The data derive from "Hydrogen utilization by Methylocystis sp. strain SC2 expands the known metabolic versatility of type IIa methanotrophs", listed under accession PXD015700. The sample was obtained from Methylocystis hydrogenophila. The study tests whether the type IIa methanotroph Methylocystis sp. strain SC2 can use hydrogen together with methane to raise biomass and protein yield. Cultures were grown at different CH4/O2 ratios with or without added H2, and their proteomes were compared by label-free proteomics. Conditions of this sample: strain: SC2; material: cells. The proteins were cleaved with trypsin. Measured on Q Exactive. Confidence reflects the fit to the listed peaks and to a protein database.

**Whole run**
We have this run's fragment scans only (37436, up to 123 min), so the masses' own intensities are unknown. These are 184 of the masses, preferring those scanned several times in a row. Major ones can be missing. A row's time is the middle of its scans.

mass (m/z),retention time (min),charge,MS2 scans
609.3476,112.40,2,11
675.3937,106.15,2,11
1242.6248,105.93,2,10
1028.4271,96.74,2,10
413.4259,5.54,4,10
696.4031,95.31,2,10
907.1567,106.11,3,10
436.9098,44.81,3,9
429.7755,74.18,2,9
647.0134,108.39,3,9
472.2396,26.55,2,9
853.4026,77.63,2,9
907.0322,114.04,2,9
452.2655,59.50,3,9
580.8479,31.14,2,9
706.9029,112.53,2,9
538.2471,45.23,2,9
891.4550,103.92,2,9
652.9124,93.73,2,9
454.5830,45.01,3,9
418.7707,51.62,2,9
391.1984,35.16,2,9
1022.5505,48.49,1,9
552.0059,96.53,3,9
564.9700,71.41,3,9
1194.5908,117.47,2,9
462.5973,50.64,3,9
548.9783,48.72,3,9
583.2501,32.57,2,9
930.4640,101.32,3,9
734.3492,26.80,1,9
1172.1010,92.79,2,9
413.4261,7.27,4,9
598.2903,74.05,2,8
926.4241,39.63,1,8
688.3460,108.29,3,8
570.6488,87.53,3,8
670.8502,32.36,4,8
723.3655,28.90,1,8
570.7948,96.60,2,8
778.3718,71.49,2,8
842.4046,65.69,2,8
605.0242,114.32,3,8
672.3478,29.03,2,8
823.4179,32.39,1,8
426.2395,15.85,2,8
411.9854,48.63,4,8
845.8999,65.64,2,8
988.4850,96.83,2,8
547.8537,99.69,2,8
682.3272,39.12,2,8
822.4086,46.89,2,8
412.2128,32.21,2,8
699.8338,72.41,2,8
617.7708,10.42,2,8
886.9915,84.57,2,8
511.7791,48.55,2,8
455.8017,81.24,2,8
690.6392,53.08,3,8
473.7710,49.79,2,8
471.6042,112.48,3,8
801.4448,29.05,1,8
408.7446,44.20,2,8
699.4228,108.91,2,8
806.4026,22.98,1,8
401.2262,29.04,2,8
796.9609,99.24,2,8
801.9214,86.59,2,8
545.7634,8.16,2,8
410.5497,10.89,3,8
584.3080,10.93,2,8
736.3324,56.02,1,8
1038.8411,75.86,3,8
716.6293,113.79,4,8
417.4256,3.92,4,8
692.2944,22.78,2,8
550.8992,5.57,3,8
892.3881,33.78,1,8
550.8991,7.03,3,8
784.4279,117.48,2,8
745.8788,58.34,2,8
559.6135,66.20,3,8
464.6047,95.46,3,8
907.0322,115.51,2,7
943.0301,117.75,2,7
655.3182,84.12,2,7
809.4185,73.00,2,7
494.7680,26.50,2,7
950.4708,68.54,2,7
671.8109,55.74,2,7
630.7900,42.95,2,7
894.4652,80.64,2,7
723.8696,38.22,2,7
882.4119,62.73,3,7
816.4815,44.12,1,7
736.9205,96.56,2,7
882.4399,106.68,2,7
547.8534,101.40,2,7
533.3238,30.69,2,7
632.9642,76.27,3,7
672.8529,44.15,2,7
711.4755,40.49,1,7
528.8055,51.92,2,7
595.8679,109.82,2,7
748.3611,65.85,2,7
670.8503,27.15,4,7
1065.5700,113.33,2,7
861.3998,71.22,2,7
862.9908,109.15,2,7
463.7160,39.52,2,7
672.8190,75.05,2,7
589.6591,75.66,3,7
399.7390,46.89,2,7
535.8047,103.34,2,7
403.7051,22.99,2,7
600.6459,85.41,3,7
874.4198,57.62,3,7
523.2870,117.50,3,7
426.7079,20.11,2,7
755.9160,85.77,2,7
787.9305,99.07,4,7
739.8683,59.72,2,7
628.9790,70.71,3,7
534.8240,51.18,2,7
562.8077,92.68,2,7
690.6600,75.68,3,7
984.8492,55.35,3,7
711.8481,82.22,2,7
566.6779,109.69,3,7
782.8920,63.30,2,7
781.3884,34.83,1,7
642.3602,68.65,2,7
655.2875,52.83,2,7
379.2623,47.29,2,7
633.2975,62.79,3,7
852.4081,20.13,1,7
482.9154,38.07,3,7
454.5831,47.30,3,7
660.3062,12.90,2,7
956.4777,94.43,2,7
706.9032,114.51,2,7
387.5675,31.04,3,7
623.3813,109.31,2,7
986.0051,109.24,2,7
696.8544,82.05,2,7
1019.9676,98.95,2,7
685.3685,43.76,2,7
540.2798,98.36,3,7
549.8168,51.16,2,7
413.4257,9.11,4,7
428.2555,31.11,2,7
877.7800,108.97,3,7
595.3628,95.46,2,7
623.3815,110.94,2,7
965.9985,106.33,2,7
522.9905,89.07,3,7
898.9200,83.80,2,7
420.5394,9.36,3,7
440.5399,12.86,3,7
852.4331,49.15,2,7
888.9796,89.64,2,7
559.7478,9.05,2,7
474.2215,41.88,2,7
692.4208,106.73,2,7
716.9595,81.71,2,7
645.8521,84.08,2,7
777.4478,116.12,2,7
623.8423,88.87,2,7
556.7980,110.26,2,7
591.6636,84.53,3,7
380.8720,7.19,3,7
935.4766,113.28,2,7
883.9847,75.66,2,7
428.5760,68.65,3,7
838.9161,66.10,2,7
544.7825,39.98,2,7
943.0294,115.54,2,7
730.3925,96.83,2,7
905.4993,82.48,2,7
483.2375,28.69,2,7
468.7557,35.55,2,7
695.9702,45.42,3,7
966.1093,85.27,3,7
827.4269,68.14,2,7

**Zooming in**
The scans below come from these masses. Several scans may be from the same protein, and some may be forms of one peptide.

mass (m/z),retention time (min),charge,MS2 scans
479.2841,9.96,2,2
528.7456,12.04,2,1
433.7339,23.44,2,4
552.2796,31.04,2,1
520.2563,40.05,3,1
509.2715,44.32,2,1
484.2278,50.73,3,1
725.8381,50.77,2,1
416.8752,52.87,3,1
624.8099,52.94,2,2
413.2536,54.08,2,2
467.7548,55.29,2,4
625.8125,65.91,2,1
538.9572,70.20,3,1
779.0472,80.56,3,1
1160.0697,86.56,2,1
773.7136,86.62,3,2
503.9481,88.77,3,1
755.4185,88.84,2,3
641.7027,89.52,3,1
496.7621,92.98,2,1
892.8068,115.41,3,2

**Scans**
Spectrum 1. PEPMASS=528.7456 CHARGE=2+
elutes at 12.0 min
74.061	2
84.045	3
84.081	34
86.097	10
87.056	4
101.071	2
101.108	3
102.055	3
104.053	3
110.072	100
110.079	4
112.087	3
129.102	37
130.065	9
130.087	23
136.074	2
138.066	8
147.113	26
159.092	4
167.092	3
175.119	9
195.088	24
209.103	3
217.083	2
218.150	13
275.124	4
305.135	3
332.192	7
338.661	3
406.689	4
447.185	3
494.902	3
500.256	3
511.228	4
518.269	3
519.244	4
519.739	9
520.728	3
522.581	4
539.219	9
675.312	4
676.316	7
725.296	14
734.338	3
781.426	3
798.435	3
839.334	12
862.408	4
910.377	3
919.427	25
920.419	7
Potential peptides:
1. HGQSEWNAK: 99%
Source protein: 2,3-bisphosphoglycerate-dependent phosphoglycerate mutase (gpmA, A0ABX6EDL8, Methylocystis rosea)
Assignments: {"y(1)": 147.113, "y(2)": 218.150, "y(3)": 332.192, "y(4)": 518.269, "y(6)": 734.338, "y(7)": 862.408, "y(8)": 919.427, "b(2)": 195.088, "b(5)": 539.219, "b(6)": 725.296, "b(7)": 839.334, "b(8)": 910.377, "y(1)-H2O": 129.102, "y(1)-NH3": 130.087, "b(3)-H2O": 305.135, "b(8)-NH3^2": 447.185, "a(2)": 167.092, "a(5)": 511.228, "precursor-H2O^2": 519.739, "int SE": 217.083, "imm. E-H2O": 84.045, "imm. K-NH3": 84.081, "imm. N": 87.056, "imm. Q": 101.071, "imm. K": 101.108, "imm. E": 102.055, "imm. H": 110.072, "imm. W": 159.092}

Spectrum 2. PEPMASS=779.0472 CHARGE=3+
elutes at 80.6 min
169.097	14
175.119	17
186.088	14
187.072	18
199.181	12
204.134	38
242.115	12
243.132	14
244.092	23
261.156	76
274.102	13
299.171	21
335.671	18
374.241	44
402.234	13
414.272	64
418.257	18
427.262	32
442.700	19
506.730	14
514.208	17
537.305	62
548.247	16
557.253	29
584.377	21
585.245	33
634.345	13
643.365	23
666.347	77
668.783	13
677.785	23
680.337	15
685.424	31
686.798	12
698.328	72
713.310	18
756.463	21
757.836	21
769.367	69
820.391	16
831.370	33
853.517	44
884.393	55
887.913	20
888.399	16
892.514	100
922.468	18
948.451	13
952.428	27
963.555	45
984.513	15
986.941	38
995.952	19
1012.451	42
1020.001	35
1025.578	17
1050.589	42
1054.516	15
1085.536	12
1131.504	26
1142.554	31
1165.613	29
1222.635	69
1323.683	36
Potential peptides: no confident match

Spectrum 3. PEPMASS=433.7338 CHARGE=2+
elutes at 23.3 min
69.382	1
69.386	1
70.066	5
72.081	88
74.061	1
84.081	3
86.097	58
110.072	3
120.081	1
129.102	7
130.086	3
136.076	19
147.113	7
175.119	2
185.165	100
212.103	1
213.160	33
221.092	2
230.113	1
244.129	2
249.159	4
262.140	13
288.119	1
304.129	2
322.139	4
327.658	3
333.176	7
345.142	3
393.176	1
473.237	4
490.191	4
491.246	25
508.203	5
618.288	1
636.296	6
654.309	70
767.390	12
Potential peptides:
1. VLYGTADK: 99%
Source protein: a variant or close relative of Linear amide C-N hydrolase (F7D13_02870, A0ABX6EG14, Methylocystis rosea)
Assignments: {"y(1)": 147.113, "y(2)": 262.140, "y(3)": 333.176, "y(5)": 491.246, "y(6)": 654.309, "y(6)^2": 327.658, "y(7)": 767.390, "b(2)": 213.160, "y(1)-H2O": 129.102, "y(1)-NH3": 130.086, "y(2)-H2O": 244.129, "y(5)-H2O": 473.237, "y(6)-H2O": 636.296, "a(2)": 185.165, "int GTA-H2O": 212.103, "int YG": 221.092, "int GTA": 230.113, "int TAD": 288.119, "int YGT-H2O": 304.129, "int YGT": 322.139, "int GTAD": 345.142, "int YGTA": 393.176, "imm. V": 72.081, "imm. T": 74.061, "imm. K-NH3": 84.081, "imm. L/I": 86.097, "imm. Y": 136.076}

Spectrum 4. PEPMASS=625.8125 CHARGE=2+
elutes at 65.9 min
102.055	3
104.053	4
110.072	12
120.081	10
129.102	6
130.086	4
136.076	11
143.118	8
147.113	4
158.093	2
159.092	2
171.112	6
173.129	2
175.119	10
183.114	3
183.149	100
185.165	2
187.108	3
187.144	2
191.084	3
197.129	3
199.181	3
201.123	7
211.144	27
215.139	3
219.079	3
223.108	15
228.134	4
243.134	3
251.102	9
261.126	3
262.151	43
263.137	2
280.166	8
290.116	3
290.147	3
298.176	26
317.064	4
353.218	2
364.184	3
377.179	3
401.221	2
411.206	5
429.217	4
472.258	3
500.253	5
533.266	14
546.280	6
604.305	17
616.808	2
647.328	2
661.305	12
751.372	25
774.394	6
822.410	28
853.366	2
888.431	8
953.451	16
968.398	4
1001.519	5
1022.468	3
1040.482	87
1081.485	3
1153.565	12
Potential peptides:
1. PISMAFAGVDSR: 99%
Source protein: DUF3526 domain-containing protein (EHO51_15515, A0A3G8M9Y6, Methylocystis rosea)
Assignments: {"y(1)": 175.119, "y(2)": 262.151, "y(3)": 377.179, "y(5)": 533.266, "y(6)": 604.305, "y(7)": 751.372, "y(8)": 822.410, "y(9)": 953.451, "y(10)": 1040.482, "y(11)": 1153.565, "b(2)": 211.144, "b(3)": 298.176, "b(4)": 429.217, "b(5)": 500.253, "b(6)": 647.328, "y(1)-NH3": 158.093, "y(10)-H2O": 1022.468, "b(3)-H2O": 280.166, "b(4)-H2O": 411.206, "a(2)": 183.149, "a(4)": 401.221, "a(5)": 472.258, "precursor-H2O^2": 616.808, "int IS-CO": 173.129, "int IS-H2O": 183.114, "int SM-CO": 191.084, "int IS": 201.123, "int SM": 219.079, "int AGV": 228.134, "int SMA": 290.116, "imm. M": 104.053, "imm. F": 120.081}

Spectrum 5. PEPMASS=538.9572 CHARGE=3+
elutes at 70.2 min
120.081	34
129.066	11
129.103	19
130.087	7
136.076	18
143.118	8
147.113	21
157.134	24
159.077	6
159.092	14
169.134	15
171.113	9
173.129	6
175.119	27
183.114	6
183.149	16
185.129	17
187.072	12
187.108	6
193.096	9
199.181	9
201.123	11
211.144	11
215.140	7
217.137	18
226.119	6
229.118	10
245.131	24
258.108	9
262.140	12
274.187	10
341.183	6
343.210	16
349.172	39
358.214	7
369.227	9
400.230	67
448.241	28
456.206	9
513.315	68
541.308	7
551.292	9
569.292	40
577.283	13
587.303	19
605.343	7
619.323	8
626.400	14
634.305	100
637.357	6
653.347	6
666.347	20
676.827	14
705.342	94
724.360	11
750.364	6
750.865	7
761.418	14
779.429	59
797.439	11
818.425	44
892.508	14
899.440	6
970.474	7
Potential peptides:
1. LDLTGSPILAGEVSDK: 99%
Source protein: Linear amide C-N hydrolase (F7D13_02870, A0ABX6EG14, Methylocystis rosea)
Assignments: {"y(1)": 147.113, "y(2)": 262.140, "y(3)": 349.172, "y(4)": 448.241, "y(5)": 577.283, "y(6)": 634.305, "y(7)": 705.342, "y(8)": 818.425, "b(2)": 229.118, "b(6)": 587.303, "b(8)": 797.439, "y(1)-H2O": 129.103, "y(1)-NH3": 130.087, "b(6)-H2O": 569.292, "b(7)-H2O": 666.347, "b(8)-H2O": 779.429, "b(9)-H2O": 892.508, "a(2)": 201.123, "int AG": 129.066, "int LA-CO": 157.134, "int TG": 159.077, "int PI-CO": 183.149, "int LA": 185.129, "int GE": 187.072, "int VS": 187.108, "int PI": 211.144, "int LT": 215.140, "int AGE": 258.108}

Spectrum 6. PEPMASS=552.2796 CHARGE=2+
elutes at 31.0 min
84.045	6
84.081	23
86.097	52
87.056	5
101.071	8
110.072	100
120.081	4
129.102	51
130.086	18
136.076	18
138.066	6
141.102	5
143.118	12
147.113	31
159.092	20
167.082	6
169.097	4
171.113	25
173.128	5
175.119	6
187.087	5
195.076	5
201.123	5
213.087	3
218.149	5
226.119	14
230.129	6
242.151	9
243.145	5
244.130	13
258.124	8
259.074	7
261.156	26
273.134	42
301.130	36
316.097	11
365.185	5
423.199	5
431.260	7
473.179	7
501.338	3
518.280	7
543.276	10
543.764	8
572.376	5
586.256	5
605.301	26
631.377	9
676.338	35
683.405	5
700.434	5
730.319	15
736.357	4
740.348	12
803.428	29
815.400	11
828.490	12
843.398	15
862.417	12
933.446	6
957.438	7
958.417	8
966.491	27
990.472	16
Potential peptides:
1. HYGDLSGLNK: 99%
Source protein: 2,3-bisphosphoglycerate-dependent phosphoglycerate mutase (gpmA, A0ABX6EDL8, Methylocystis rosea)
Assignments: {"y(1)": 147.113, "y(2)": 261.156, "y(4)": 431.260, "y(6)": 631.377, "y(8)": 803.428, "y(9)": 966.491, "b(2)": 301.130, "b(4)": 473.179, "b(5)": 586.256, "b(7)": 730.319, "b(8)": 843.398, "b(9)": 957.438, "y(1)-H2O": 129.102, "y(1)-NH3": 130.086, "y(2)-H2O": 243.145, "y(2)-NH3": 244.130, "a(2)": 273.134, "a(8)": 815.400, "precursor-H2O^2": 543.276, "precursor-NH3^2": 543.764, "int GL-CO": 143.118, "int GL": 171.113, "int LS-CO": 173.128, "int LS": 201.123, "imm. K-NH3": 84.081, "imm. L/I": 86.097, "imm. N": 87.056, "imm. H": 110.072, "imm. Y": 136.076}

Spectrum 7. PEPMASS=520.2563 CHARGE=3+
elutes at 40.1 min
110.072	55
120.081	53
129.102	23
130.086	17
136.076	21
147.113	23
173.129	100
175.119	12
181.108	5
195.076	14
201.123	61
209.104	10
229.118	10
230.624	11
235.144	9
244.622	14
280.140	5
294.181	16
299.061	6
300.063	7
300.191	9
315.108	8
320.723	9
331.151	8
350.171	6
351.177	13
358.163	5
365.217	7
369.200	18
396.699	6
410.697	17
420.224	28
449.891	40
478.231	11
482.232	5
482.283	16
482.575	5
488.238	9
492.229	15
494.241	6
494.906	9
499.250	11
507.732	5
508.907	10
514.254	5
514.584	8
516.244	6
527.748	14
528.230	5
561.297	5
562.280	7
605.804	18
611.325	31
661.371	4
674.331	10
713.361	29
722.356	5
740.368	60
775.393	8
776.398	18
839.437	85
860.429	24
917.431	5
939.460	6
Potential peptides:
1. NPHAAAHFGQYAFK: 99%
Source protein: DUF3526 domain-containing protein (EHO51_15515, A0A3G8M9Y6, Methylocystis rosea)
Assignments: {"y(1)": 147.113, "y(2)": 294.181, "y(3)": 365.217, "y(6)": 713.361, "y(7)": 860.429, "y(8)^2": 499.250, "y(11)^2": 605.804, "y(12)^2": 674.331, "y(12)^3": 449.891, "b(7)^2": 350.171, "b(10)^2": 516.244, "y(1)-H2O": 129.102, "y(1)-NH3": 130.086, "b(2)-NH3": 195.076, "b(3)-H2O": 331.151, "b(10)-NH3^2": 507.732, "precursor-H2O^3": 514.254, "precursor-NH3^3": 514.584, "int HAA": 280.140, "int HAAA": 351.177, "imm. H": 110.072, "imm. F": 120.081, "imm. Y": 136.076}

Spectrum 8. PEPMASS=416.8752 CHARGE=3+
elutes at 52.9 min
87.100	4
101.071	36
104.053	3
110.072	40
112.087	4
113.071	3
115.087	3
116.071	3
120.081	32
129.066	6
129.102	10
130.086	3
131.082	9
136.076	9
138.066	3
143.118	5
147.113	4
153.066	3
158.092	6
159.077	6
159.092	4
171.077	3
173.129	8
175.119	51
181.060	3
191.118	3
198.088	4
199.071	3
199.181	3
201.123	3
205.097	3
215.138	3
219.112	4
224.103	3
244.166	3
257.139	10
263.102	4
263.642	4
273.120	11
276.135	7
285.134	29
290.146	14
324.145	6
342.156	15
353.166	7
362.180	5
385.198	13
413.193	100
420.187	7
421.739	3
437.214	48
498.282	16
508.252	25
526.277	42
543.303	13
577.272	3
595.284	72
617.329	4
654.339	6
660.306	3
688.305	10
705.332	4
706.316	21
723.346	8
Potential peptides:
1. HFGALQSAFDR: 99%
Source protein: DUF3526 domain-containing protein (EHO51_15515, A0A3G8M9Y6, Methylocystis rosea)
Assignments: {"y(1)": 175.119, "y(2)": 290.146, "y(3)": 437.214, "y(3)^2": 219.112, "y(4)": 508.252, "y(5)": 595.284, "y(6)": 723.346, "b(2)": 285.134, "b(3)": 342.156, "b(4)": 413.193, "b(5)": 526.277, "b(5)^2": 263.642, "b(6)": 654.339, "y(1)-NH3": 158.092, "y(2)-NH3": 273.120, "y(3)-NH3": 420.187, "y(5)-H2O": 577.272, "y(6)-H2O": 705.332, "y(6)-NH3": 706.316, "y(6)-H2O^2": 353.166, "b(3)-H2O": 324.145, "a(2)": 257.139, "a(4)": 385.198, "a(5)": 498.282, "int GA": 129.066, "int SA-CO": 131.082, "int SA": 159.077, "int FG": 205.097, "int FD": 263.102, "int FGA": 276.135, "imm. Q": 101.071, "imm. H": 110.072, "imm. R-NH3": 112.087, "imm. F": 120.081}

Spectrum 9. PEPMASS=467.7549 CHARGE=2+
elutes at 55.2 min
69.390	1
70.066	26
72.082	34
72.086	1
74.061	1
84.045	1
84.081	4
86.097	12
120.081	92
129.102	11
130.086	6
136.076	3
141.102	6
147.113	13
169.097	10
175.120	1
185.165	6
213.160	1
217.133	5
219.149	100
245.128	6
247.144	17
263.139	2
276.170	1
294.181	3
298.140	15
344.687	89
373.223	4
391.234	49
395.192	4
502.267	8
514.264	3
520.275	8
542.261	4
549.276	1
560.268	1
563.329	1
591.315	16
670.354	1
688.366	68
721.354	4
Potential peptides:
1. FVPAEPFK: 99%
Source protein: Linear amide C-N hydrolase (F7D13_02870, A0ABX6EG14, Methylocystis rosea)
Assignments: {"y(1)": 147.113, "y(2)": 294.181, "y(3)": 391.234, "y(4)": 520.275, "y(5)": 591.315, "y(6)": 688.366, "y(6)^2": 344.687, "b(2)": 247.144, "y(1)-H2O": 129.102, "y(1)-NH3": 130.086, "y(2)-H2O": 276.170, "y(3)-H2O": 373.223, "y(4)-H2O": 502.267, "y(6)-H2O": 670.354, "a(2)": 219.149, "int PA-CO": 141.102, "int PA": 169.097, "int PF-CO": 217.133, "int PF": 245.128, "int PAE": 298.140, "int PAEP": 395.192, "int PAEPF": 542.261, "imm. P": 70.066, "imm. V": 72.082, "imm. E-H2O": 84.045, "imm. K-NH3": 84.081, "imm. F": 120.081}

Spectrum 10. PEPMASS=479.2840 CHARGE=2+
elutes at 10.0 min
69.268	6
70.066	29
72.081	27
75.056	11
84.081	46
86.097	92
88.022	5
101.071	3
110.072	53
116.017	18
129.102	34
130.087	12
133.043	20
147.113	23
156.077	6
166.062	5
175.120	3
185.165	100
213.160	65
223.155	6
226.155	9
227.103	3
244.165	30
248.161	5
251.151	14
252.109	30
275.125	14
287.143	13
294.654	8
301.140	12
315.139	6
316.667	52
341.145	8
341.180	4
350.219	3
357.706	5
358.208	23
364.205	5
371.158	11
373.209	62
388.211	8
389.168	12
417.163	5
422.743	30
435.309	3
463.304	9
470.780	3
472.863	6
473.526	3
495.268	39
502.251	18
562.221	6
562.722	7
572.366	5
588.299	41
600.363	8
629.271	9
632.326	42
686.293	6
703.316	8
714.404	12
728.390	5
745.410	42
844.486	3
Potential peptides:
1. LVIHHNPK: 99%
Source protein: Linear amide C-N hydrolase (F7D13_02870, A0ABX6EG14, Methylocystis rosea)
Assignments: {"y(1)": 147.113, "y(2)": 244.165, "y(3)": 358.208, "y(4)": 495.268, "y(5)": 632.326, "y(5)^2": 316.667, "y(6)": 745.410, "y(6)^2": 373.209, "y(7)": 844.486, "y(7)^2": 422.743, "b(2)": 213.160, "b(4)": 463.304, "b(5)": 600.363, "b(6)": 714.404, "b(6)^2": 357.706, "y(1)-H2O": 129.102, "y(1)-NH3": 130.087, "y(2)-H2O": 226.155, "y(3)-NH3": 341.180, "y(6)-NH3": 728.390, "a(2)": 185.165, "a(4)": 435.309, "a(5)": 572.366, "int IH-CO": 223.155, "int IH": 251.151, "int HN": 252.109, "int HH": 275.125, "int VIH": 350.219, "int IHH": 388.211, "int HHN": 389.168, "int IHHN": 502.251, "imm. P": 70.066, "imm. V": 72.081, "imm. K-NH3": 84.081, "imm. L/I": 86.097, "imm. H": 110.072}

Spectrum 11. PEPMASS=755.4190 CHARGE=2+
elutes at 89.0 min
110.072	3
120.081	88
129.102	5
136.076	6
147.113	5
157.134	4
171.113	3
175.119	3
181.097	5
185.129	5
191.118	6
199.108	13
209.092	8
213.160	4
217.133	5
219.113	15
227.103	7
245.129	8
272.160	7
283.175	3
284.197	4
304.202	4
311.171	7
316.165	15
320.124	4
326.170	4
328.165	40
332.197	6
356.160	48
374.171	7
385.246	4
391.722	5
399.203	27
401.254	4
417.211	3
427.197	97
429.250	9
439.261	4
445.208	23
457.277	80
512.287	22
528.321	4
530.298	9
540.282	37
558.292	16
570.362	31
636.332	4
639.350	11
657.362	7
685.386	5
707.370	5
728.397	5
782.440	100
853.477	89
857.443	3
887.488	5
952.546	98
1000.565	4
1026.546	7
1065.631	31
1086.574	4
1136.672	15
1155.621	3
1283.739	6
Potential peptides:
1. EPFAIVAPDLPGGVK: 99%
Source protein: Linear amide C-N hydrolase (F7D13_02870, A0ABX6EG14, Methylocystis rosea)
Assignments: {"y(1)": 147.113, "y(5)": 457.277, "y(6)": 570.362, "y(7)": 685.386, "y(8)": 782.440, "y(8)^2": 391.722, "y(9)": 853.477, "y(10)": 952.546, "y(11)": 1065.631, "y(12)": 1136.672, "y(13)": 1283.739, "b(2)": 227.103, "b(3)": 374.171, "b(4)": 445.208, "b(5)": 558.292, "b(6)": 657.362, "b(7)": 728.397, "y(1)-H2O": 129.102, "b(2)-H2O": 209.092, "b(3)-H2O": 356.160, "b(4)-H2O": 427.197, "b(5)-H2O": 540.282, "b(6)-H2O": 639.350, "a(2)": 199.108, "a(4)": 417.211, "a(5)": 530.298, "int AI-CO": 157.134, "int VA": 171.113, "int AI": 185.129, "int FA-CO": 191.118, "int IV": 213.160, "int PF-CO": 217.133, "int FA": 219.113, "int PF": 245.129, "int AIV": 284.197, "int PGGV": 311.171, "int PFA": 316.165, "int PDL": 326.170, "int FAI": 332.197, "int PFAI": 429.250, "int PFAIV": 528.321, "imm. F": 120.081}

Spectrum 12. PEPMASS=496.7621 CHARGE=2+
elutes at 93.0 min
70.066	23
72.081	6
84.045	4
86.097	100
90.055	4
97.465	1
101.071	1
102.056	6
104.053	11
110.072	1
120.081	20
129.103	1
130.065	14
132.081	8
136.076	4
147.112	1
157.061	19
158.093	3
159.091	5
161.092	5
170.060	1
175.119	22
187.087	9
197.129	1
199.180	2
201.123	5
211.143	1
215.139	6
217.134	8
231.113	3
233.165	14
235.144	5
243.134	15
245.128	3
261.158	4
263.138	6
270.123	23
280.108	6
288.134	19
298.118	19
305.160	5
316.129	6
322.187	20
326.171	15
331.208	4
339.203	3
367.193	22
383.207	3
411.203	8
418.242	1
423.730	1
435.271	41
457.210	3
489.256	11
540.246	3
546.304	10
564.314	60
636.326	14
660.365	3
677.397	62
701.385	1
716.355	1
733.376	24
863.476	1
Potential peptides:
1. EWLELFR: 99%
Source protein: DUF3526 domain-containing protein (EHO51_15515, A0A3G8M9Y6, Methylocystis rosea)
Assignments: {"y(1)": 175.119, "y(2)": 322.187, "y(3)": 435.271, "y(4)": 564.314, "y(5)": 677.397, "y(5)^2": 339.203, "y(6)": 863.476, "b(2)": 316.129, "y(1)-NH3": 158.093, "y(2)-NH3": 305.160, "y(3)-NH3": 418.242, "y(4)-H2O": 546.304, "y(5)-NH3": 660.365, "y(6)-NH3^2": 423.730, "b(2)-H2O": 298.118, "b(3)-H2O": 411.203, "b(4)-H2O": 540.246, "a(1)": 102.056, "a(2)": 288.134, "int LE-CO": 215.139, "int LF-CO": 233.165, "int LE": 243.134, "int LF": 261.158, "imm. E-H2O": 84.045, "imm. L/I": 86.097, "imm. F": 120.081, "imm. W": 159.091}

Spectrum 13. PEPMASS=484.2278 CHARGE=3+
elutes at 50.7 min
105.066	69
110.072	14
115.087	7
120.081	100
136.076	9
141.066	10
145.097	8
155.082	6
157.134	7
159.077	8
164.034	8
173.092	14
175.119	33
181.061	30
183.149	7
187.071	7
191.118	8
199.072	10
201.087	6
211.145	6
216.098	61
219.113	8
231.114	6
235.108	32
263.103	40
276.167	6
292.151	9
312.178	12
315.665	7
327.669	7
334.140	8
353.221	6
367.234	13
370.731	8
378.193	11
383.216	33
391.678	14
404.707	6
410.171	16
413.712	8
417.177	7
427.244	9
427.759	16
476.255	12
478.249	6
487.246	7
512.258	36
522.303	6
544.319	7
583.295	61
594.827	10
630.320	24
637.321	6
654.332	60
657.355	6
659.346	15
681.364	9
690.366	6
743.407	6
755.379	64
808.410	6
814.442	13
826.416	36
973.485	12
Potential peptides:
1. SQFDFATAAEAHR: 99%
Source protein: DUF3526 domain-containing protein (EHO51_15515, A0A3G8M9Y6, Methylocystis rosea)
Assignments: {"y(1)": 175.119, "y(2)": 312.178, "y(3)": 383.216, "y(4)": 512.258, "y(5)": 583.295, "y(5)^2": 292.151, "y(6)": 654.332, "y(6)^2": 327.669, "y(7)": 755.379, "y(7)^2": 378.193, "y(8)": 826.416, "y(8)^2": 413.712, "y(9)": 973.485, "y(9)^2": 487.246, "b(2)": 216.098, "y(8)-H2O": 808.410, "y(8)-H2O^2": 404.707, "b(2)-NH3": 199.072, "int AT-CO": 145.097, "int AT-H2O": 155.082, "int AT": 173.092, "int FA-CO": 191.118, "int AE": 201.087, "int FA": 219.113, "int FD-CO": 235.108, "int FD": 263.103, "int DFA": 334.140, "int FDF": 410.171, "imm. H": 110.072, "imm. F": 120.081}

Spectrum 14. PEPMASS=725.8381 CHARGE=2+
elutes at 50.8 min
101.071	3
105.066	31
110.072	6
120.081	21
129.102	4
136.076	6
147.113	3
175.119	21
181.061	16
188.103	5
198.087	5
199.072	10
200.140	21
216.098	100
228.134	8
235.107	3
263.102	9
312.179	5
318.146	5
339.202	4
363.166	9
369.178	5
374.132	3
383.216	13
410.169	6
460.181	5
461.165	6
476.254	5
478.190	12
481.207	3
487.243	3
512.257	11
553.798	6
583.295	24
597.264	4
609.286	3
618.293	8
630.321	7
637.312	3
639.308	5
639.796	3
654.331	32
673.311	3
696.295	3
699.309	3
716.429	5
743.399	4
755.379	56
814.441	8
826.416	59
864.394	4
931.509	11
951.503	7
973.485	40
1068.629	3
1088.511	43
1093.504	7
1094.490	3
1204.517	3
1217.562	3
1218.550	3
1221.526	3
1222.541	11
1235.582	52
Same neutral mass as scan 13, at another charge and at about the same time. Shared peaks include scan 13's y(3), y(4), y(5), y(6), y(7), y(8), y(9) and y(9)^2.
Potential peptides:
1. SQFDFATAAEAHR: 99%
Source protein: DUF3526 domain-containing protein (EHO51_15515, A0A3G8M9Y6, Methylocystis rosea)
Assignments: {"y(1)": 175.119, "y(2)": 312.179, "y(3)": 383.216, "y(4)": 512.257, "y(5)": 583.295, "y(6)": 654.331, "y(7)": 755.379, "y(8)": 826.416, "y(9)": 973.485, "y(9)^2": 487.243, "y(10)": 1088.511, "y(11)": 1235.582, "y(11)^2": 618.293, "b(2)": 216.098, "b(3)": 363.166, "b(4)": 478.190, "b(6)": 696.295, "y(11)-H2O": 1217.562, "y(11)-NH3": 1218.550, "y(11)-H2O^2": 609.286, "y(12)-H2O^2": 673.311, "b(2)-H2O": 198.087, "b(2)-NH3": 199.072, "b(4)-H2O": 460.181, "b(4)-NH3": 461.165, "a(2)": 188.103, "int FD-CO": 235.107, "int FD": 263.102, "int FDF": 410.169, "int FDFA": 481.207, "imm. Q": 101.071, "imm. H": 110.072, "imm. F": 120.081}

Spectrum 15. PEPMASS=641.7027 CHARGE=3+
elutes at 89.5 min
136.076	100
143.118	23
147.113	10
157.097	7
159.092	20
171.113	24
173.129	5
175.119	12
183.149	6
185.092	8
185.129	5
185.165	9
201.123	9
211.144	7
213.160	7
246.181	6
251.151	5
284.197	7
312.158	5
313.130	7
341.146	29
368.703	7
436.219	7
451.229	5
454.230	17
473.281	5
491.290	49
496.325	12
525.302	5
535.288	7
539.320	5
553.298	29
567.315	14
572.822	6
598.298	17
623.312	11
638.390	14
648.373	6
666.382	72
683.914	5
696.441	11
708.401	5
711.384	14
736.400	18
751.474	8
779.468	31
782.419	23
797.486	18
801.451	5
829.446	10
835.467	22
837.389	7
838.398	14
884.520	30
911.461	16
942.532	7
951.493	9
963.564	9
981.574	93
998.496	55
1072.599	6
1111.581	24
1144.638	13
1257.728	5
Potential peptides:
1. LPAGDLVLYPSTSLHLVK: 99%
Source protein: Fe2+-dependent dioxygenase (F7D13_08000, A0ABX6EGS1, Methylocystis rosea)
Assignments: {"y(1)": 147.113, "y(2)": 246.181, "y(4)": 496.325, "y(6)": 696.441, "y(7)": 797.486, "y(8)": 884.520, "y(9)": 981.574, "y(9)^2": 491.290, "y(10)": 1144.638, "y(10)^2": 572.822, "y(11)": 1257.728, "b(2)": 211.144, "b(5)": 454.230, "b(6)": 567.315, "b(7)": 666.382, "b(8)": 779.468, "b(9)": 942.532, "y(9)-H2O": 963.564, "b(5)-H2O": 436.219, "b(7)-H2O": 648.373, "a(2)": 183.149, "a(6)": 539.320, "a(7)": 638.390, "a(8)": 751.474, "int PS-CO": 157.097, "int SL-CO": 173.129, "int PS": 185.092, "int LV-CO": 185.165, "int SL": 201.123, "int LV": 213.160, "int LH": 251.151, "int PAGD": 341.146, "int PAGDLV": 553.298, "int PSTSLH": 623.312, "imm. Y": 136.076}

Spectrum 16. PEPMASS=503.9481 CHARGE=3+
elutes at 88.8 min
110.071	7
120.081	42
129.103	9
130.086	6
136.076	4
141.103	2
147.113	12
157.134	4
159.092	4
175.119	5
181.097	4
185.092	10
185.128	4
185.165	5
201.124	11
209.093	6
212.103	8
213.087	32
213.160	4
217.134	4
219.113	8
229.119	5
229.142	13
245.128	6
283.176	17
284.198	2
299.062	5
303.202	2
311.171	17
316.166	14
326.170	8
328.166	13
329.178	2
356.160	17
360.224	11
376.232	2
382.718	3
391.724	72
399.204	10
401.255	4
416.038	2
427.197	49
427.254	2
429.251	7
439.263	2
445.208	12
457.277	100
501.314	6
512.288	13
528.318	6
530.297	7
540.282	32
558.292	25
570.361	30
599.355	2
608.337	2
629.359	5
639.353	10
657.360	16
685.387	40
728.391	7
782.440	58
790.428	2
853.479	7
Same neutral mass as scan 11, in a different charge state and at about the same time. The peaks in common include that scan's b(7), y(1), y(5), y(6), y(7), y(8), y(8)^2 and y(9).
Potential peptides:
1. EPFAIVAPDLPGGVK: 99%
Source protein: Linear amide C-N hydrolase (F7D13_02870, A0ABX6EG14, Methylocystis rosea)
Assignments: {"y(1)": 147.113, "y(3)": 303.202, "y(4)": 360.224, "y(5)": 457.277, "y(5)^2": 229.142, "y(6)": 570.361, "y(7)": 685.387, "y(8)": 782.440, "y(8)^2": 391.724, "y(9)": 853.479, "b(4)": 445.208, "b(5)": 558.292, "b(6)": 657.360, "b(7)": 728.391, "y(1)-H2O": 129.103, "y(1)-NH3": 130.086, "y(8)-H2O^2": 382.718, "b(2)-H2O": 209.093, "b(3)-H2O": 356.160, "b(4)-H2O": 427.197, "b(5)-H2O": 540.282, "b(6)-H2O": 639.353, "a(5)": 530.297, "int AI-CO": 157.134, "int PD-CO": 185.092, "int AI": 185.128, "int IV-CO": 185.165, "int DL-CO": 201.124, "int PGG": 212.103, "int PD": 213.087, "int IV": 213.160, "int PF-CO": 217.134, "int FA": 219.113, "int DL": 229.119, "int PF": 245.128, "int AIV": 284.198, "int PGGV": 311.171, "int PFA": 316.166, "int PDL": 326.170, "int PFAI": 429.251, "int PFAIV": 528.318, "int PFAIVA": 599.355, "imm. F": 120.081}

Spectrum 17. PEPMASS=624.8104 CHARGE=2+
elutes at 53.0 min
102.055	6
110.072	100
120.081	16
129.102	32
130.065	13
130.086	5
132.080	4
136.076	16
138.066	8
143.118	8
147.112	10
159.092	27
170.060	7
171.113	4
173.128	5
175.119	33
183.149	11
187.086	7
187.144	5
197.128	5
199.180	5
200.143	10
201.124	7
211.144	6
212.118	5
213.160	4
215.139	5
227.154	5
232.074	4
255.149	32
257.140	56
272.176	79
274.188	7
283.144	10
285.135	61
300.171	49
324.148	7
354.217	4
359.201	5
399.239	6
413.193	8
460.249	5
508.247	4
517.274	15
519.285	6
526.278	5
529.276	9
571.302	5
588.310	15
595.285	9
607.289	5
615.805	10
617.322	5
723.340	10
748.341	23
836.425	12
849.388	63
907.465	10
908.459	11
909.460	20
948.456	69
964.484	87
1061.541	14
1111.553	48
The same neutral mass as scan 8, at another charge and at about the same time. Shared peaks include scan 8's b(2), b(4), b(5), y(1), y(4), y(5) and y(6).
Potential peptides:
1. HFGALQSAFDR: 99%
Source protein: DUF3526 domain-containing protein (EHO51_15515, A0A3G8M9Y6, Methylocystis rosea)
Assignments: {"y(1)": 175.119, "y(4)": 508.247, "y(5)": 595.285, "y(6)": 723.340, "y(7)": 836.425, "y(8)": 907.465, "y(9)": 964.484, "y(10)": 1111.553, "b(2)": 285.135, "b(4)": 413.193, "b(5)": 526.278, "b(3)-H2O": 324.148, "a(2)": 257.140, "precursor-H2O^2": 615.805, "imm. H": 110.072, "imm. F": 120.081}

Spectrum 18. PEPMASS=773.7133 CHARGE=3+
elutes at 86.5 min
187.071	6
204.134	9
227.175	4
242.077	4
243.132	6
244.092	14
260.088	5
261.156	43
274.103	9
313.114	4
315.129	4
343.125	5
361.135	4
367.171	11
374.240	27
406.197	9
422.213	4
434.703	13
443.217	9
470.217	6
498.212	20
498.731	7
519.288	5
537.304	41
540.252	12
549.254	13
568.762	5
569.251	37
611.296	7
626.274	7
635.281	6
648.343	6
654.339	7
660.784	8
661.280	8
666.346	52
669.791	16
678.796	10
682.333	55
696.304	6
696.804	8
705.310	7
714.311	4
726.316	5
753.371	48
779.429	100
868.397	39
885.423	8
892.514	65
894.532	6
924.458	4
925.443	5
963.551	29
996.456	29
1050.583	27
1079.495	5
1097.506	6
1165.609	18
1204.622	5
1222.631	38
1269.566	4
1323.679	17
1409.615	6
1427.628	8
Potential peptides: none found

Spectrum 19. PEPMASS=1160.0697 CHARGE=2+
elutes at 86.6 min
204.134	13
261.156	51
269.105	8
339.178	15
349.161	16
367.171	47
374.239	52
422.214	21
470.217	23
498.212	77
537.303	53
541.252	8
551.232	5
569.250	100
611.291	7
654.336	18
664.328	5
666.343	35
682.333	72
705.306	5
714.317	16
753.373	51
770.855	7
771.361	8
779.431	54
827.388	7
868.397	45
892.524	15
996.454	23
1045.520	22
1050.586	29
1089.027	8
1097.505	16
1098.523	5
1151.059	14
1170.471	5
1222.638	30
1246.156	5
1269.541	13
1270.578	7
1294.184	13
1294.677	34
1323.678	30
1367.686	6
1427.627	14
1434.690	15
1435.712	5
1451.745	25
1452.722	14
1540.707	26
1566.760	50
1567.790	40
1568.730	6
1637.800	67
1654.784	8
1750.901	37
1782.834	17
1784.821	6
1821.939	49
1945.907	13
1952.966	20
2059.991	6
Potential peptides: not identified

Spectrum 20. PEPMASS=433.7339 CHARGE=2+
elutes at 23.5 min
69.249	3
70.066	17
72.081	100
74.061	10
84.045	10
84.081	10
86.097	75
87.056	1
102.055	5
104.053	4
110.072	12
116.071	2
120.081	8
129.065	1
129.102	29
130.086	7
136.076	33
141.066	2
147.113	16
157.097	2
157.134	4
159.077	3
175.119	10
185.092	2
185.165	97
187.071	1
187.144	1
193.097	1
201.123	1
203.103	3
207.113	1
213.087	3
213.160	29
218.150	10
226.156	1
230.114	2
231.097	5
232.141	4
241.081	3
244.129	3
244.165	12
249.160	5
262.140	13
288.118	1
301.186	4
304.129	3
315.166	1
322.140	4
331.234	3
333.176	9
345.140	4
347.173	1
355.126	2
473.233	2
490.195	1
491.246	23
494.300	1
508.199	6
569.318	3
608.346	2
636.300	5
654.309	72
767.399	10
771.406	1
Same precursor as scan 3 and at about the same time. Recurring here: that scan's b(2), y(1), y(2), y(3), y(5), y(6) and y(7).
Potential peptides:
1. VLYGTADK: 99%
Source protein: a variant or close relative of Linear amide C-N hydrolase (F7D13_02870, A0ABX6EG14, Methylocystis rosea)
Assignments: {"y(1)": 147.113, "y(2)": 262.140, "y(3)": 333.176, "y(5)": 491.246, "y(6)": 654.309, "y(7)": 767.399, "b(2)": 213.160, "y(1)-H2O": 129.102, "y(1)-NH3": 130.086, "y(2)-H2O": 244.129, "y(3)-H2O": 315.166, "y(5)-H2O": 473.233, "y(6)-H2O": 636.300, "a(2)": 185.165, "int GT-H2O": 141.066, "int GT": 159.077, "int AD": 187.071, "int GTA": 230.114, "int TAD": 288.118, "int YGT-H2O": 304.129, "int YGT": 322.140, "int GTAD": 345.140, "imm. V": 72.081, "imm. T": 74.061, "imm. K-NH3": 84.081, "imm. L/I": 86.097, "imm. Y": 136.076}

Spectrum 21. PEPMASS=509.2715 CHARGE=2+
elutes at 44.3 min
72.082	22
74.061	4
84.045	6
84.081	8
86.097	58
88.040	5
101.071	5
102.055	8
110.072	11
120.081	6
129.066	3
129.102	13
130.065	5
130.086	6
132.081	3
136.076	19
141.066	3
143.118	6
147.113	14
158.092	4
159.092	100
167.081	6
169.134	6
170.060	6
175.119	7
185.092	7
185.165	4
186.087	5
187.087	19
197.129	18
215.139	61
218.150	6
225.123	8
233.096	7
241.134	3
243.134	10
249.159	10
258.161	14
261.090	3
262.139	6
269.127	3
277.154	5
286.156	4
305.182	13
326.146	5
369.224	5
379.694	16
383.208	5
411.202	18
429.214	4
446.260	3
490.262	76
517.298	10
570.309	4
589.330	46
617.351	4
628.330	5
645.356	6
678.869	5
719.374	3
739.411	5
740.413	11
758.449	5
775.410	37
Potential peptides:
1. ELWVGQSAK: 99%
Source protein: DUF3526 domain-containing protein (EHO51_15515, A0A3G8M9Y6, Methylocystis rosea)
Assignments: {"y(1)": 147.113, "y(2)": 218.150, "y(3)": 305.182, "y(5)": 490.262, "y(6)": 589.330, "y(7)": 775.410, "b(2)": 243.134, "b(3)": 429.214, "y(1)-H2O": 129.102, "y(1)-NH3": 130.086, "y(7)-NH3^2": 379.694, "b(2)-H2O": 225.123, "b(3)-H2O": 411.202, "a(1)": 102.055, "a(2)": 215.139, "int GQ-CO": 158.092, "int GQ": 186.087, "int WV-CO": 258.161, "int WV": 286.156, "imm. V": 72.082, "imm. E-H2O": 84.045, "imm. K-NH3": 84.081, "imm. L/I": 86.097, "imm. Q": 101.071, "imm. W": 159.092}

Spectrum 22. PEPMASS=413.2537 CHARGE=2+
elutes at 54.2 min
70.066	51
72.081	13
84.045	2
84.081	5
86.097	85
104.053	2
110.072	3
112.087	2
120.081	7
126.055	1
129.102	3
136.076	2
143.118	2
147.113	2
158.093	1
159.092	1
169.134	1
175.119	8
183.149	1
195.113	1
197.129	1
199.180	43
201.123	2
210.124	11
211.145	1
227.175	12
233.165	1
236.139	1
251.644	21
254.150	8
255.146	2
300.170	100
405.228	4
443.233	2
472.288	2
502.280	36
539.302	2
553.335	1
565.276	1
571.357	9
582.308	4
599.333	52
Potential peptides:
1. ILPPVMR: 90%
Source protein: 2,3-bisphosphoglycerate-dependent phosphoglycerate mutase (gpmA, A0ABX6EDL8, Methylocystis rosea)
Assignments: {"y(1)": 175.119, "y(3)": 405.228, "y(4)": 502.280, "y(4)^2": 251.644, "y(5)": 599.333, "y(5)^2": 300.170, "b(2)": 227.175, "y(1)-NH3": 158.093, "y(5)-NH3": 582.308, "a(2)": 199.180, "int PV-CO": 169.134, "int LP-CO": 183.149, "int PP": 195.113, "int PV": 197.129, "int LP": 211.145, "imm. P": 70.066, "imm. V": 72.081, "imm. L/I": 86.097, "imm. M": 104.053, "imm. R-NH3": 112.087}

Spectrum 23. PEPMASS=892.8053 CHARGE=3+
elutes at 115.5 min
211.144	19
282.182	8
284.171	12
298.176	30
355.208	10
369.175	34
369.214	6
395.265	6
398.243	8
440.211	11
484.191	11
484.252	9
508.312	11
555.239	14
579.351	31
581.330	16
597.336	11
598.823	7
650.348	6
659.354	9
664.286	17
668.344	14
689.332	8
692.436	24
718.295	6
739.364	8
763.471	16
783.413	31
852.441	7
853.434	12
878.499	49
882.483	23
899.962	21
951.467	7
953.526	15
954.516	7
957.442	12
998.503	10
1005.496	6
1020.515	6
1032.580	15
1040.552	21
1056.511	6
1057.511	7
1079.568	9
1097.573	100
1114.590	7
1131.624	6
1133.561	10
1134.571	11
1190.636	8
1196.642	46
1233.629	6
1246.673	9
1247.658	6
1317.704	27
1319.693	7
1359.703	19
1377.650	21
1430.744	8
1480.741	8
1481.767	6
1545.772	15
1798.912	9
Potential peptides:
1. PLSPLALADPGVDAYVGSAVWLEAHK: 99%
Source protein: DUF3526 domain-containing protein (EHO51_15515, A0A3G8M9Y6, Methylocystis rosea)
Assignments: {"y(2)": 284.171, "y(3)": 355.208, "y(4)": 484.252, "y(5)": 597.336, "y(6)": 783.413, "y(7)": 882.483, "y(8)": 953.526, "y(9)": 1040.552, "y(10)": 1097.573, "y(11)": 1196.642, "y(11)^2": 598.823, "y(12)": 1359.703, "y(13)": 1430.744, "y(14)": 1545.772, "y(17)": 1798.912, "y(17)^2": 899.962, "y(24)^2": 1233.629, "b(2)": 211.144, "b(3)": 298.176, "b(5)": 508.312, "b(6)": 579.351, "b(7)": 692.436, "b(8)": 763.471, "b(9)": 878.499, "b(11)": 1032.580, "b(13)": 1246.673, "b(14)": 1317.704, "y(10)-H2O": 1079.568, "int PLA": 282.182, "int DPGV": 369.175, "int SPLA": 369.214, "int PLAL": 395.265, "int PGVDA": 440.211, "int PLALAD": 581.330}

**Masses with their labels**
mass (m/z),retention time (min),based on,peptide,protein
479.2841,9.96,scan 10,LVIHHNPK,Linear amide C-N hydrolase (A0ABX6EG14)
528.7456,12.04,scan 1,HGQSEWNAK,gpmA
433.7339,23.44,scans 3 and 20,VLYGTADK,a variant or close relative of Linear amide C-N hydrolase (A0ABX6EG14)
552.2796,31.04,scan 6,HYGDLSGLNK,gpmA
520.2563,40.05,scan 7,NPHAAAHFGQYAFK,DUF3526 domain-containing protein (A0A3G8M9Y6)
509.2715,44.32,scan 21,ELWVGQSAK,DUF3526 domain-containing protein (A0A3G8M9Y6)
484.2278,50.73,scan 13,SQFDFATAAEAHR,DUF3526 domain-containing protein (A0A3G8M9Y6)
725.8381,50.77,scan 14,SQFDFATAAEAHR,DUF3526 domain-containing protein (A0A3G8M9Y6)
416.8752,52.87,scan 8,HFGALQSAFDR,DUF3526 domain-containing protein (A0A3G8M9Y6)
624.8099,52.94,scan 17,HFGALQSAFDR,DUF3526 domain-containing protein (A0A3G8M9Y6)
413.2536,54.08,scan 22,ILPPVMR,gpmA
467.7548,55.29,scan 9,FVPAEPFK,Linear amide C-N hydrolase (A0ABX6EG14)
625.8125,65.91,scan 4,PISMAFAGVDSR,DUF3526 domain-containing protein (A0A3G8M9Y6)
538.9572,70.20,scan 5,LDLTGSPILAGEVSDK,Linear amide C-N hydrolase (A0ABX6EG14)
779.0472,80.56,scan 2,unlabelled,-
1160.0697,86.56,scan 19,unlabelled,-
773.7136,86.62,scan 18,unlabelled,-
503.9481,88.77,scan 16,EPFAIVAPDLPGGVK,Linear amide C-N hydrolase (A0ABX6EG14)
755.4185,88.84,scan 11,EPFAIVAPDLPGGVK,Linear amide C-N hydrolase (A0ABX6EG14)
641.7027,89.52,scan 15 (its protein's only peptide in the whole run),LPAGDLVLYPSTSLHLVK,Fe2+-dependent dioxygenase (A0ABX6EGS1) (rests on one peptide)
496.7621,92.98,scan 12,EWLELFR,DUF3526 domain-containing protein (A0A3G8M9Y6)
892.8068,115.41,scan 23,PLSPLALADPGVDAYVGSAVWLEAHK,DUF3526 domain-containing protein (A0A3G8M9Y6)

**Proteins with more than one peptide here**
- Scans 1, 6 and 22: 3 peptides of 2,3-bisphosphoglycerate-dependent phosphoglycerate mutase (gpmA, A0ABX6EDL8, Methylocystis rosea). These scans cover residues 12-20, 92-101 and 145-151 of its 207 residues.
- Scans 3, 5, 9, 10, 11, 16 and 20: 5 peptides of Linear amide C-N hydrolase (F7D13_02870, A0ABX6EG14, Methylocystis rosea) or of its close relatives.
- Scans 4, 7, 8, 12, 13, 14, 17, 21 and 23: 7 peptides of DUF3526 domain-containing protein (EHO51_15515, A0A3G8M9Y6, Methylocystis rosea). These scans cover residues 29-35, 77-125, 364-374 and 393-417 of its 492 residues.